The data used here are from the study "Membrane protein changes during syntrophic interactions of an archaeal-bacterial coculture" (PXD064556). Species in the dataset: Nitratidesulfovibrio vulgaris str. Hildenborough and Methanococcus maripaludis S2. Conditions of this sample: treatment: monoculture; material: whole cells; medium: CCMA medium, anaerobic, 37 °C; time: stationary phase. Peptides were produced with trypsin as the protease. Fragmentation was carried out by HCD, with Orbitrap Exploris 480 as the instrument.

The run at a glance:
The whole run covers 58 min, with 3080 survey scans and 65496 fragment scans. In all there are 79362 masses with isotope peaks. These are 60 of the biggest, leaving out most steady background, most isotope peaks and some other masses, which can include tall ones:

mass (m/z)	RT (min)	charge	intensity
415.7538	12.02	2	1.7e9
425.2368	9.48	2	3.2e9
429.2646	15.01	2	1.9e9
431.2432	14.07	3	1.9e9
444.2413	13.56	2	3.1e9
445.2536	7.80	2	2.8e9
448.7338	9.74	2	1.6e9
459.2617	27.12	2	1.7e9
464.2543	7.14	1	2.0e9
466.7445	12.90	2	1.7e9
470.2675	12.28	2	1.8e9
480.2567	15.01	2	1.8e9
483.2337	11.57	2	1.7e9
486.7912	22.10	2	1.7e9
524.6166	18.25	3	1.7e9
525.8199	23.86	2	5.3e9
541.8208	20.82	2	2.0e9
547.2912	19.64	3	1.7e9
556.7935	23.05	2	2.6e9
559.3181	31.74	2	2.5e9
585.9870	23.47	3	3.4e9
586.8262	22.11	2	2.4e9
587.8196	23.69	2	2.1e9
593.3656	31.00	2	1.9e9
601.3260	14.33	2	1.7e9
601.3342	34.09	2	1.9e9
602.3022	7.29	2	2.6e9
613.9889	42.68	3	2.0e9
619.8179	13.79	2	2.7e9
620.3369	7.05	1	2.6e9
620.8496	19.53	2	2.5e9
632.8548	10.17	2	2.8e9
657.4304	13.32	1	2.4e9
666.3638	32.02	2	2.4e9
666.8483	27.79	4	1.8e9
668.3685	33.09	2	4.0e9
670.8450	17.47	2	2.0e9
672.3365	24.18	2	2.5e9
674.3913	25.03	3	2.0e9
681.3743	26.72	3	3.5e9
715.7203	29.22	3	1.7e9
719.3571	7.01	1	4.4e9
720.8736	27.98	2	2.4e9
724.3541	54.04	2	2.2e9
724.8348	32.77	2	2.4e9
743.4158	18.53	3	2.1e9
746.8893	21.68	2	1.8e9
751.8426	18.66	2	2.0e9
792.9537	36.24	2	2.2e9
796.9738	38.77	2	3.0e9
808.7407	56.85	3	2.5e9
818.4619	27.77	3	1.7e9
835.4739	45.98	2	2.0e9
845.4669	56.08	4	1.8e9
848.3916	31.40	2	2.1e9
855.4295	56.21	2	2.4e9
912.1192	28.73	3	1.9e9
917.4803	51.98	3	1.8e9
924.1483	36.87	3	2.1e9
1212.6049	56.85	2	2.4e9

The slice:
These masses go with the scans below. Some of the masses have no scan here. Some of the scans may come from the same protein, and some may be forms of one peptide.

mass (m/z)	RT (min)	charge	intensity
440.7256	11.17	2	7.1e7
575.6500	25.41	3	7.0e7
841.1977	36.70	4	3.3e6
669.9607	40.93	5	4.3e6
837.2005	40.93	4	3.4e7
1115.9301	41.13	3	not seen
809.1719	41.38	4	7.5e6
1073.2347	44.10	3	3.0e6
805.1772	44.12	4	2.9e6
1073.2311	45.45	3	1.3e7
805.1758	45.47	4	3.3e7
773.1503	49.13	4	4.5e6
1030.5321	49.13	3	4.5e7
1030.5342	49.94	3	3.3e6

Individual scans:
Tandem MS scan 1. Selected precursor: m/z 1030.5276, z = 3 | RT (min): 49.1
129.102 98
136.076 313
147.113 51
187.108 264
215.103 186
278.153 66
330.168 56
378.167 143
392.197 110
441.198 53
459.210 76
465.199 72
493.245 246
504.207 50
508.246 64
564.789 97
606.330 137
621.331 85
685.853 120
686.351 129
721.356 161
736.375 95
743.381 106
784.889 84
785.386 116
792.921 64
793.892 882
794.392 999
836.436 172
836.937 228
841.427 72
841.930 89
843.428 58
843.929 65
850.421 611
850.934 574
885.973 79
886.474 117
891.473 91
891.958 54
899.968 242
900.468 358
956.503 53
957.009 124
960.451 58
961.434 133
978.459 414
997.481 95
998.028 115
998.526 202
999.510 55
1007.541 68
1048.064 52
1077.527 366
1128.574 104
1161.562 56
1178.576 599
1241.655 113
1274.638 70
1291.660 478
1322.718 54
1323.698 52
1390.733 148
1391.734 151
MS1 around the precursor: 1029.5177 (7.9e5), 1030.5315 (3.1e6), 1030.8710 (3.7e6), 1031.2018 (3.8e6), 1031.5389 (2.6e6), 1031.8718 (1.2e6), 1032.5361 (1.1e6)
Top hit: DVYSGLDKHLIETDLVLTVQEDITNMK
P(correct): 99%
Fragment assignments: b14++ M+1 794.392, b14++ 793.892, y10 1178.576, y11 1291.660, y8 978.459, y9 1077.527, b16++ M+1 900.468, immonium Y 136.076, a2 187.108, y4 493.245, b16++ 899.968, b18-NH3++ 998.526, b2 215.103, y6 721.356, y12 M+1 1391.734, y12 1390.733, b3 378.167, y5 606.330, y8-NH3 961.434, b12++ M+1 686.351, b12++ 685.853, b14-H2O++ M+1 785.386, b18-H2O++ 998.028, b11 1241.655, y3 392.197, b10 1128.574, y1-H2O 129.102, b10++ 564.789, b9-H2O 997.481, b13++ 736.375, b15-H2O++ M+1 841.930, b11++ 621.331, b14-H2O++ 784.889, IETD internal 459.210, b15-H2O++ 841.427, b4 465.199, y11-NH3 1274.638, y2 278.153, b9++ 508.246, y8-H2O 960.451, TDL internal 330.168, b17++ 956.503, y1 147.113, b5-H2O 504.207

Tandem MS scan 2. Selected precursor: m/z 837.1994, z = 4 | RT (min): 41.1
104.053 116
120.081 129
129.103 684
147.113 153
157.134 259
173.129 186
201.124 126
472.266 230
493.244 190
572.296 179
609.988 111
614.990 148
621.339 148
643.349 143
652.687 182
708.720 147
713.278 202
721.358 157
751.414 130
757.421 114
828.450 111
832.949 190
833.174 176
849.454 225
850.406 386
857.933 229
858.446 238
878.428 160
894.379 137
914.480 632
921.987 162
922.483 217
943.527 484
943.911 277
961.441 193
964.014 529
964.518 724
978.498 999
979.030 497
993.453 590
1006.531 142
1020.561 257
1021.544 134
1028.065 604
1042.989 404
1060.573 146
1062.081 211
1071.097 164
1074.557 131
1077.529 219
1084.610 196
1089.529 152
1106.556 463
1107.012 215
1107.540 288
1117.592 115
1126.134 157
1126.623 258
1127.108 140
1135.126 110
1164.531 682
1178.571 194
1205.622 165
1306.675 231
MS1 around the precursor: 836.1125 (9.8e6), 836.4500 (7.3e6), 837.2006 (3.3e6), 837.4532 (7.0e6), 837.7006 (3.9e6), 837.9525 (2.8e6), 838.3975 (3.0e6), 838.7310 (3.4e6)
Top hit: KDVYSGLDKHLIETDLVLTVQEDITNMKK
P(correct): 90%
Fragment assignments: y8 978.498, b17++ M+1 964.518, y1-H2O 129.103, b16++ 914.480, b17++ 964.014, y9 1106.556, b18++ 1020.561, y11 1306.675, b15++ 857.933, y7 849.454, b19-H2O++ 1062.081, prec-NH3++++ 832.949, b10++ 572.296, y10 1205.622, b8 878.428, y1 147.113, y9-NH3 1089.529, y5 621.339, b9 1006.531, immonium M 104.053, b16+++ 609.988

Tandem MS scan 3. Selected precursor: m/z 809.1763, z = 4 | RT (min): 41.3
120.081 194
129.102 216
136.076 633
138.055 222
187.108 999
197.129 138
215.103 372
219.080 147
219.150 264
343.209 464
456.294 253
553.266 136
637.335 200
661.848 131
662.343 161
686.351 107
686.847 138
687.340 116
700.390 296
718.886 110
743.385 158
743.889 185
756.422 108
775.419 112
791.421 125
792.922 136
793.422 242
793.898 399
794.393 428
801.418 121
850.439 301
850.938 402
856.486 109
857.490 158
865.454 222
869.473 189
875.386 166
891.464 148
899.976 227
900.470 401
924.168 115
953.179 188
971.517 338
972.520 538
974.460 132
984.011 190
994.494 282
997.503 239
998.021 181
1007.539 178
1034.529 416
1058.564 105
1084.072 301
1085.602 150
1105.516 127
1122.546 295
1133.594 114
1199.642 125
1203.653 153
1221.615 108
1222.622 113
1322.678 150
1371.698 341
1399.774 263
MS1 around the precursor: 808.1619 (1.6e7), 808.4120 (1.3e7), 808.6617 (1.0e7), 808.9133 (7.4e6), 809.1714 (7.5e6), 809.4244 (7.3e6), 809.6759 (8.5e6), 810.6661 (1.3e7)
Against scan 1, the neutral mass is about 144.12 Da heavier. Recurring here: that scan's b2, b14++ and b16++. Moved by the same mass: scan 1's y6 to 865.454 (y7 here), y9 to 1221.615 (y10 here), y10 to 1322.678 (y11 here).
Top hit: DVYSGLDKHLIETDLVLTVQEDITNM(ox)KK
P(correct): 90%
Fragment assignments: a2 187.108, immonium Y 136.076, b14++ M+1 794.393, b15++ M+1 850.938, b16++ M+1 900.470, b14++ 793.898, b2 215.103, b15++ 850.439, y9 1122.546, y8 994.494, b16++ 899.976, y7 865.454, y1-H2O 129.102, y5 637.335, b18-H2O++ 998.021, y11 1322.678, b16-NH3++ 891.464, y9-NH3++ 553.266, y11++ 661.848, y9-NH3 1105.516, y10 M+1 1222.622, y10 1221.615, y9-CH4SO 1058.564

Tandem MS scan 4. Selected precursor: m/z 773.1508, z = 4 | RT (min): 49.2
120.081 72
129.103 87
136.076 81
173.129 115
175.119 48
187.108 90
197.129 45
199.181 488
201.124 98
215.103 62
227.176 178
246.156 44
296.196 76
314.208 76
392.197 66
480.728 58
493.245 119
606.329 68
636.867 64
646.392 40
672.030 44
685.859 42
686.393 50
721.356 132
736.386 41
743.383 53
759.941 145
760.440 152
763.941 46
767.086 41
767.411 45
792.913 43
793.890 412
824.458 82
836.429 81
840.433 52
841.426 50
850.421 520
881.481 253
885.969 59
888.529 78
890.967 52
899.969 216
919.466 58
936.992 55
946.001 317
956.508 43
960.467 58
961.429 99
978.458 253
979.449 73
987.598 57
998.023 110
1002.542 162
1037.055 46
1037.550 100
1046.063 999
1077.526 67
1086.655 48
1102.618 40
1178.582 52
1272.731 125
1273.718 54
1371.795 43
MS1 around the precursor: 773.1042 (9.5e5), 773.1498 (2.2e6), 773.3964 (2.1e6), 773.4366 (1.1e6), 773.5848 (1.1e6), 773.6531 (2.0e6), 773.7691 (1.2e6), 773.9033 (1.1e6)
The same neutral mass as scan 1, in a different charge state and at about the same time. Shared peaks include that scan's b17++, y3, y4, y5, y6, y8, y9 and y10.
Top hit: DVYSGLDKHLIETDLVLTVQEDITNMK
P(correct): 99%
Fragment assignments: b14++ 793.890, y8 978.458, b16++ 899.969, y6 721.356, y4 493.245, b18-H2O++ 998.023, y8-NH3 961.429, a2 187.108, y1-H2O 129.103, immonium Y 136.076, y5 606.329, y9 1077.526, y3 392.197, b2 215.103, y8-H2O++ 480.728, b16-H2O++ 890.967, y10 1178.582, b15-H2O++ 841.426, b17++ 956.508, b12++ 685.859
Apparently also in the isolation window: LISLENEFVGEVVKNTVASIR, charge 3, m/z 773.11; its peaks: y1 175.119, b2 227.176, b3 314.208, y6 646.392, y8 888.529, y9 987.598, y12 1272.731, y13 1371.795

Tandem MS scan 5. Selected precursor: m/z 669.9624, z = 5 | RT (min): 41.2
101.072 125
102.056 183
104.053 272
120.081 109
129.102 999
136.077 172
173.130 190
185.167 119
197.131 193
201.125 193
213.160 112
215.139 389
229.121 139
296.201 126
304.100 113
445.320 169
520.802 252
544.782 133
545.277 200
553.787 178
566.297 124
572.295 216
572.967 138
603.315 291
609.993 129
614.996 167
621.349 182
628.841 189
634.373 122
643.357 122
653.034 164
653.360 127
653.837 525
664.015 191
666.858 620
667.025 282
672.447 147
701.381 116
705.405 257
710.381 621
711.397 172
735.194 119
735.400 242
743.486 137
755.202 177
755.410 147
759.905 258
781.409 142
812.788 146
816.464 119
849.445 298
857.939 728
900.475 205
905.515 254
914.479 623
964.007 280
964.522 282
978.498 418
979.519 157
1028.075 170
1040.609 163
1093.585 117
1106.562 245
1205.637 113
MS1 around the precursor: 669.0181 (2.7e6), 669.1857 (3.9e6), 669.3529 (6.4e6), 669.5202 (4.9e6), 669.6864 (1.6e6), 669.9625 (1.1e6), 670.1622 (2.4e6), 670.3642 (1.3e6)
Same neutral mass as scan 2, at another charge and at about the same time. Shared peaks include scan 2's b16++, b16+++, b17++, y5, y7, y8, y9 and y10.
Top hit: KDVYSGLDKHLIETDLVLTVQEDITNMKK
P(correct): 90%
Fragment assignments: y1-H2O 129.102, b15++ 857.939, b16++ 914.479, y12++ 710.381, y11++ 653.837, y8 978.498, LT internal 215.139, y7 849.445, y10++ 603.315, b17++ 964.007, immonium M 104.053, y13++ 759.905, y9 1106.562, b10++ 572.295, LT-H2O internal 197.131, TV internal 201.125, TV-CO internal 173.130, b11++ 628.841, immonium E 102.056, y5 621.349, y9++ 553.787, immonium Y 136.077, y9-H2O++ 544.782, b16+++ 609.993, immonium Q 101.072, LV-CO internal 185.167, y14++ 816.464, y19-NH3++ 1093.585, y12-H2O++ 701.381, y10 1205.637, LV internal 213.160

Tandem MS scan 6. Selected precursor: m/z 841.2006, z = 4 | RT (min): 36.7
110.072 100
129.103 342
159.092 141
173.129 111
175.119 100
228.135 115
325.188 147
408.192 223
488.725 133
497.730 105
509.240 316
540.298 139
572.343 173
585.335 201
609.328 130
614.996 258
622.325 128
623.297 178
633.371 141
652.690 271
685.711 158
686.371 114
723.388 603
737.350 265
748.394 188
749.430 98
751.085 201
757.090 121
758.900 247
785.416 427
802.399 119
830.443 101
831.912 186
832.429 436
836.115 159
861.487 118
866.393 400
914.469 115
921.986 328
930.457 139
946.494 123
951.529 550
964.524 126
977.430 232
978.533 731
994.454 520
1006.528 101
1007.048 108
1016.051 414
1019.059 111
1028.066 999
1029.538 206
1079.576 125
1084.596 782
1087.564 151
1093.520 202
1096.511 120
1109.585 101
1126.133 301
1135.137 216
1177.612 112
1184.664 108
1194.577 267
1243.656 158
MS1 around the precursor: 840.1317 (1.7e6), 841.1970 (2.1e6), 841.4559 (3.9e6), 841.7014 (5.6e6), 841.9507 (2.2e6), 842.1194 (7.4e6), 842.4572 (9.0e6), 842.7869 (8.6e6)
Top hit: KKDVYSGLDKHLIETDLVLTVQEDITNM(ox)K
P(correct): 99%
Fragment assignments: b18++ 1028.066, b19++ 1084.596, b17++ 978.533, y8 994.454, y7 866.393, b2++ 129.103, b16++ 921.986, y4 509.240, b20-H2O++ 1126.133, b17+++ 652.690, y10 1194.577, y6 737.350, b16+++ 614.996, y8-NH3 977.430, y3 408.192, b20++ 1135.137, y9 1093.520, y11-CH4SO 1243.656, b18+++ 685.711, y8-CH4SO 930.457, y8-H2O++ 488.725, y5 622.325, b20+++ 757.090, y7-CH4SO 802.399, VQ internal 228.135, b18-H2O++ 1019.059, b21++ 1184.664, y8++ 497.730, b9 1006.528, immonium H 110.072, b13++ 749.430
Apparently also in the isolation window: GLWHEPLRLDLDAFIDKTQTR, charge 3, m/z 842.12; its peaks: y1 175.119, b5 623.297, y5 633.371, y6 748.394, y7 861.487

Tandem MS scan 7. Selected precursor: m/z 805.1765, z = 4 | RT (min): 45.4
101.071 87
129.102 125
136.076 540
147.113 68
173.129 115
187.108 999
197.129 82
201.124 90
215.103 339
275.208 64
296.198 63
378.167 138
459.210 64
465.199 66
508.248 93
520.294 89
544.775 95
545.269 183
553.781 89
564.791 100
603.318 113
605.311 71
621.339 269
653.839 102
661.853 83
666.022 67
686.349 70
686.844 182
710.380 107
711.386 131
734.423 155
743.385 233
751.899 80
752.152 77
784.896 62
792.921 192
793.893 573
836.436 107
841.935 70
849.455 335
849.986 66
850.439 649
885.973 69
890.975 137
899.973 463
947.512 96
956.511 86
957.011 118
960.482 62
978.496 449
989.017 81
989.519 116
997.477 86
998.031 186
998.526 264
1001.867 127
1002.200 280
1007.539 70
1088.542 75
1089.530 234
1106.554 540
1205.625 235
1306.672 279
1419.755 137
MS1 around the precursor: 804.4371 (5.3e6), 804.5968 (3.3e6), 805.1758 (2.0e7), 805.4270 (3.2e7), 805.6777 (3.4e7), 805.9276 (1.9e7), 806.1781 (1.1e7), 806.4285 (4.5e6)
Compared with scan 3, this peptide measures about 16.00 Da lighter. The peaks in common include that scan's b2, b14++, b15++ and b16++. Moved by the same mass: scan 3's y5 to 621.339, y7 to 849.455, y8 to 978.496, y9 to 1106.554, y10 to 1205.625.
Top hit: DVYSGLDKHLIETDLVLTVQEDITNMKK
P(correct): 99%
Fragment assignments: a2 187.108, b15++ 850.439, b14++ 793.893, immonium Y 136.076, y9 1106.554, b16++ 899.973, y8 978.496, b2 215.103, y7 849.455, y26+++ M+1 1002.200, y11 1306.672, y5 621.339, b18-NH3++ 998.526, y10 1205.625, y9-NH3 1089.530, b18-H2O++ 998.031, y9-NH3++ 545.269, y6 734.423, b3 378.167, y12 1419.755, y26+++ 1001.867, y1-H2O 129.102, b17++ M+1 957.011, y17++ M+1 989.519, TV-CO internal 173.129, y10++ 603.318, y12++ 710.380, y11++ 653.839, b10++ 564.791, y25+++ 947.512, y9-H2O++ 544.775, b9++ 508.248, TV internal 201.124, y9++ 553.781, y4 520.294, immonium Q 101.071, b9-H2O 997.477, b17++ 956.511, y17++ 989.017, y9-H2O 1088.542, y1 147.113, b4 465.199, IETD internal 459.210, y2 275.208, y8-H2O 960.482

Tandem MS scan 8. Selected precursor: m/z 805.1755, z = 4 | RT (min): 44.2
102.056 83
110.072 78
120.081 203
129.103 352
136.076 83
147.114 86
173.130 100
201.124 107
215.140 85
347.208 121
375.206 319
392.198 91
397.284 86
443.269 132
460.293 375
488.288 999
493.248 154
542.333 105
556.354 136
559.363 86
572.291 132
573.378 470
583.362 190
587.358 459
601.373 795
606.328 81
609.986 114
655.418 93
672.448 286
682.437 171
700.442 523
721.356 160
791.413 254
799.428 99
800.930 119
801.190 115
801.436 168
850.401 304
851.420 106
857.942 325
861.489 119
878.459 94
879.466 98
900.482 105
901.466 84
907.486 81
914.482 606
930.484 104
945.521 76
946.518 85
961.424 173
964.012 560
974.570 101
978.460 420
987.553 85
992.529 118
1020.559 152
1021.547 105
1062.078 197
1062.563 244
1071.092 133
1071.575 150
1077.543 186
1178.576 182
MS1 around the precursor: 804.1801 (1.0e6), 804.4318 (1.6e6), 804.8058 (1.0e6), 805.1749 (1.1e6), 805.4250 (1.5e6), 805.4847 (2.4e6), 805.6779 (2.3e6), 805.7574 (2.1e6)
Compared with scan 2, the neutral mass is about 128.10 Da lighter. Recurring here: scan 2's b10++, b15++, b16++, b16+++, b17++, b18++ and y1. Moved by the same mass: that scan's y5 to 493.248 (y4 here), y7 to 721.356 (y6 here), y8 to 850.401 (y7 here), y9 to 978.460 (y8 here), y10 to 1077.543 (y9 here).
Top hit: KDVYSGLDKHLIETDLVLTVQEDITNMK
P(correct): 90%
Fragment assignments: b16++ 914.482, b17++ 964.012, y8 978.460, y1-H2O 129.103, b15++ 857.942, y7 850.401, b14-H2O++ 791.413, b19-NH3++ 1062.563, b19-H2O++ 1062.078, y9 1077.543, y10 1178.576, y8-NH3 961.424, y6 721.356, y4 493.248, b18++ 1020.559, b19++ 1071.092, b10++ 572.291, prec-NH3++++ 800.930, b16+++ 609.986, y3 392.198, y1 147.114, immonium E 102.056, immonium Y 136.076, y5 606.328, immonium H 110.072

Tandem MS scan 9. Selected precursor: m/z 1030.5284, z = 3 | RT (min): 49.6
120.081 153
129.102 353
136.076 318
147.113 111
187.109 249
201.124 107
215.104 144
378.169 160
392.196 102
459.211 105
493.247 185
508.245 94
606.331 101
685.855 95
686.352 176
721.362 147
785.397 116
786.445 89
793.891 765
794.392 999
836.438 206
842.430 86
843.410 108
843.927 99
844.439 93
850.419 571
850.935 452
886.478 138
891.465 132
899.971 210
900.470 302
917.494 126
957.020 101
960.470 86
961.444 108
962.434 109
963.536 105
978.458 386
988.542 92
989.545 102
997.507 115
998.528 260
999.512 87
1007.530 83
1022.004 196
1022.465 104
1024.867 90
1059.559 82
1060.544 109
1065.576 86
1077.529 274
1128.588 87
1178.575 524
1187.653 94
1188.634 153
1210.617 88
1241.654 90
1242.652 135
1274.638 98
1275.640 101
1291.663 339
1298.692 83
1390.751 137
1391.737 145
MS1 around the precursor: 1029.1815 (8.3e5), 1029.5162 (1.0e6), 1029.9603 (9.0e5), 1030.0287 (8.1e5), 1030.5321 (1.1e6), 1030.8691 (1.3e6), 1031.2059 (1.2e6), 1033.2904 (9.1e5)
The same precursor as scan 1. Shared peaks include that scan's y4, y5, y6, y8, y9, y10, y11 and y12.
Top hit: DVYSGLDKHLIETDLVLTVQEDITNMK
P(correct): 99%
Fragment assignments: b14++ M+1 794.392, b14++ 793.891, b15++ 850.419, y10 1178.575, y8 978.458, y1-H2O 129.102, y11 1291.663, immonium Y 136.076, b16++ M+1 900.470, y9 1077.529, b18-NH3++ 998.528, a2 187.109, b16++ 899.971, y4 493.247, b3 378.169, y6 721.362, b2 215.104, y12 1390.751, b22++ 1242.652, b16-NH3++ 891.465, y1 147.113, y8-NH3 961.444, TV internal 201.124, IETD internal 459.211, y3 392.196, y11-NH3 M+1 1275.640, y5 606.331, y11-NH3 1274.638, b12++ 685.855, b9++ 508.245, b11 1241.654, prec-NH3+++ 1024.867, b10 1128.588

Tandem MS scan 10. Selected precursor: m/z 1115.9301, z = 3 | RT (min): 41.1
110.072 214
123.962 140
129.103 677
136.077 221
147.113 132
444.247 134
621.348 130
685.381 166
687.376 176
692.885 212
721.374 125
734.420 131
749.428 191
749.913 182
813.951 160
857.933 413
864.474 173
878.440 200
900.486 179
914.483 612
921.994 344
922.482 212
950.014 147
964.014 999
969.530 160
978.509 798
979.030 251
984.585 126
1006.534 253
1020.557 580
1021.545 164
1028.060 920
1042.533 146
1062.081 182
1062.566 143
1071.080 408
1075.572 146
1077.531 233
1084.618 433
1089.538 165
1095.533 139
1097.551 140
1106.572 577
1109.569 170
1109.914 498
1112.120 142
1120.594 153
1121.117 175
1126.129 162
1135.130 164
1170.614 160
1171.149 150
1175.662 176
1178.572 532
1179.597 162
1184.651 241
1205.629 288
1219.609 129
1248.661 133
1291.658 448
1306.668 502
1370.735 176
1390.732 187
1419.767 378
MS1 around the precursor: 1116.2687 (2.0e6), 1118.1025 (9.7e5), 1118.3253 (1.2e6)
The same neutral mass as scan 2, at another charge and at about the same time. Recurring here: scan 2's b17++, b18++, y1, y5, y8, y9, y10 and y11.
Top hit: KDVYSGLDKHLIETDLVLTVQEDITNMKK
P(correct): 99%
Fragment assignments: b17++ 964.014, y8 978.509, y1-H2O 129.103, b16++ 914.483, b18++ 1020.557, y9 1106.572, y11 1306.668, prec-H2O+++ 1109.914, b15++ 857.933, b19++ 1071.080, y12 1419.767, y10 1205.629, b9 1006.534, b21++ 1184.651, immonium Y 136.077, immonium H 110.072, b8 878.440, b13++ 749.913, b19-H2O++ 1062.081, b21-H2O++ 1175.662, b12++ 685.381, y9-NH3 1089.538, y20++ 1170.614, b20++ 1120.594, b19-NH3++ 1062.566, b20-NH3++ 1112.120, y1 147.113, y6 734.420, y5 621.348

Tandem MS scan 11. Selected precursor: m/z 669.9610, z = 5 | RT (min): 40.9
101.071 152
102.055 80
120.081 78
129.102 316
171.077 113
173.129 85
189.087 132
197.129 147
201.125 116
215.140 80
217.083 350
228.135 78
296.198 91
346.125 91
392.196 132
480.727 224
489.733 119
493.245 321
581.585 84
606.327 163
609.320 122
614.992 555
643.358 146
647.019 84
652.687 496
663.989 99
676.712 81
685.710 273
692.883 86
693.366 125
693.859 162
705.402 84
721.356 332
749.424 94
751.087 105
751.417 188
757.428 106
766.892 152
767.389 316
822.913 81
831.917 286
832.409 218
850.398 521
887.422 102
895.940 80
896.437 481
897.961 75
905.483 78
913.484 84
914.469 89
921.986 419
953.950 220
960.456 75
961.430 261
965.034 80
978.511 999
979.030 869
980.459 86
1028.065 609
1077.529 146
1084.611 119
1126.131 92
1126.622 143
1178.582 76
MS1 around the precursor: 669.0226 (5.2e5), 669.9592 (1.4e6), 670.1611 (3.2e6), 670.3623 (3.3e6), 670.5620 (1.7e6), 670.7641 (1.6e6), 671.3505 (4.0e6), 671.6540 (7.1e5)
Relative to scan 6, the neutral mass is about 16.00 Da lighter. Recurring here: scan 6's b2++, b13++, b16++, b16+++, b17+++, b18++, b18+++ and b19++. Moved by the same mass: scan 6's y3 to 392.196, y4 to 493.245, y5 to 606.327, y6 to 721.356, y7 to 850.398.
Top hit: KKDVYSGLDKHLIETDLVLTVQEDITNMK
P(correct): 99%
Fragment assignments: b18++ 1028.065, b16+++ 614.992, y7 850.398, b17+++ 652.687, b16++ 921.986, TD internal 217.083, y6 721.356, y4 493.245, b2++ 129.102, b18+++ 685.710, y8-NH3 961.430, y8-H2O++ 480.727, y5 606.327, immonium Q 101.071, LT-H2O internal 197.129, y9 1077.529, b20-NH3++ 1126.622, y3 392.196, TD-CO internal 189.087, y8++ 489.733, b19++ 1084.611, TV internal 201.125, b13++ 749.424, b20-H2O++ 1126.131, ETD internal 346.125, b12++ 692.883, TV-CO internal 173.129, immonium E 102.055, LT internal 215.140, VQ internal 228.135, y10 1178.582, y8-H2O 960.456

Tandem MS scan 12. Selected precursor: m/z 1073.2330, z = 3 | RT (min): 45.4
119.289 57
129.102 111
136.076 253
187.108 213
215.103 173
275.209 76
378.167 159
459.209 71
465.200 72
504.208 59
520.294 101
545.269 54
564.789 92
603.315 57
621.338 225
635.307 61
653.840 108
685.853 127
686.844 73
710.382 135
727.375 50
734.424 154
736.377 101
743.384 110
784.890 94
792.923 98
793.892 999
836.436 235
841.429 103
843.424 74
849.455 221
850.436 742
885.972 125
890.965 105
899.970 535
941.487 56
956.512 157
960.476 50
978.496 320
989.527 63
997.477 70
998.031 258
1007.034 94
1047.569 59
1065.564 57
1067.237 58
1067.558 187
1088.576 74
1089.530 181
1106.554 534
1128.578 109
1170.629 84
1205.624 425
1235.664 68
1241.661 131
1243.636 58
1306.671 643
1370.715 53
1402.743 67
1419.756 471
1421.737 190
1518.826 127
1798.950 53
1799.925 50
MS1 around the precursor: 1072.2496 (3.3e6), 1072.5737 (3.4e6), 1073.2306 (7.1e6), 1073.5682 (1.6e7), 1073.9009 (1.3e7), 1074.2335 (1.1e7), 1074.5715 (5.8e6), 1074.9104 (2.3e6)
The same neutral mass as scan 7, in a different charge state and at about the same time. The peaks in common include that scan's y8, y9, y10, y10++, y11, y11++, y12 and y12++.
Top hit: DVYSGLDKHLIETDLVLTVQEDITNMKK
P(correct): 99%
Fragment assignments: b14++ 793.892, b15++ 850.436, y11 1306.671, b16++ 899.970, y9 1106.554, y12 1419.756, y10 1205.624, y8 978.496, b18-H2O++ 998.031, immonium Y 136.076, y5 621.338, y7 849.455, a2 187.108, prec-NH3+++ 1067.558, y9-NH3 1089.530, b2 215.103, b3 378.167, b17++ 956.512, y6 734.424, y12++ 710.382, b11 1241.661, y13 1518.826, b12++ 685.853, y1-H2O 129.102, b10 1128.578, y11++ 653.840, b16-H2O++ 890.965, b15-H2O++ 841.429, y4 520.294, b13++ 736.377, b18++ 1007.034, b14-H2O++ 784.890, b10++ 564.789, y20++ 1170.629, y2 275.209, b4 465.200, IETD internal 459.209, b9-H2O 997.477, b6 635.307, b5-H2O 504.208, b19-H2O++ 1047.569, prec-H2O+++ 1067.237, y10++ 603.315, y9-NH3++ 545.269, b13-H2O++ 727.375

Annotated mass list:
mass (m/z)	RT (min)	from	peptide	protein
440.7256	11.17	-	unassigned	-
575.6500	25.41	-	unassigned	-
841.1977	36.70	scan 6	KKDVYSGLDKHLIETDLVLTVQEDITNM(ox)K	rps13
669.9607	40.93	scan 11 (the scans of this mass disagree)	KKDVYSGLDKHLIETDLVLTVQEDITNMK	rps13
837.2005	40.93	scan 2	KDVYSGLDKHLIETDLVLTVQEDITNMKK	rps13
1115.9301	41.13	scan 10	KDVYSGLDKHLIETDLVLTVQEDITNMKK	rps13
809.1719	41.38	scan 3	DVYSGLDKHLIETDLVLTVQEDITNM(ox)KK	rps13
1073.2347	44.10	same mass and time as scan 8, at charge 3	KDVYSGLDKHLIETDLVLTVQEDITNMK	rps13
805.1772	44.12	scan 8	KDVYSGLDKHLIETDLVLTVQEDITNMK	rps13
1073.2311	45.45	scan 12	DVYSGLDKHLIETDLVLTVQEDITNMKK	rps13
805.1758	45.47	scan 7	DVYSGLDKHLIETDLVLTVQEDITNMKK	rps13
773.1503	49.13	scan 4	DVYSGLDKHLIETDLVLTVQEDITNMK	rps13
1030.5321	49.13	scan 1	DVYSGLDKHLIETDLVLTVQEDITNMK	rps13
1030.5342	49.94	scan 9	DVYSGLDKHLIETDLVLTVQEDITNMK	rps13

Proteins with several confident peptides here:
- Scans 1, 2, 3, 4, 5, 6, 7, 8, 9, 10, 11 and 12: 5 peptides of Small ribosomal subunit protein uS13 (rps13, Q6LXN1). These scans cover residues 84-113 of its 149 residues.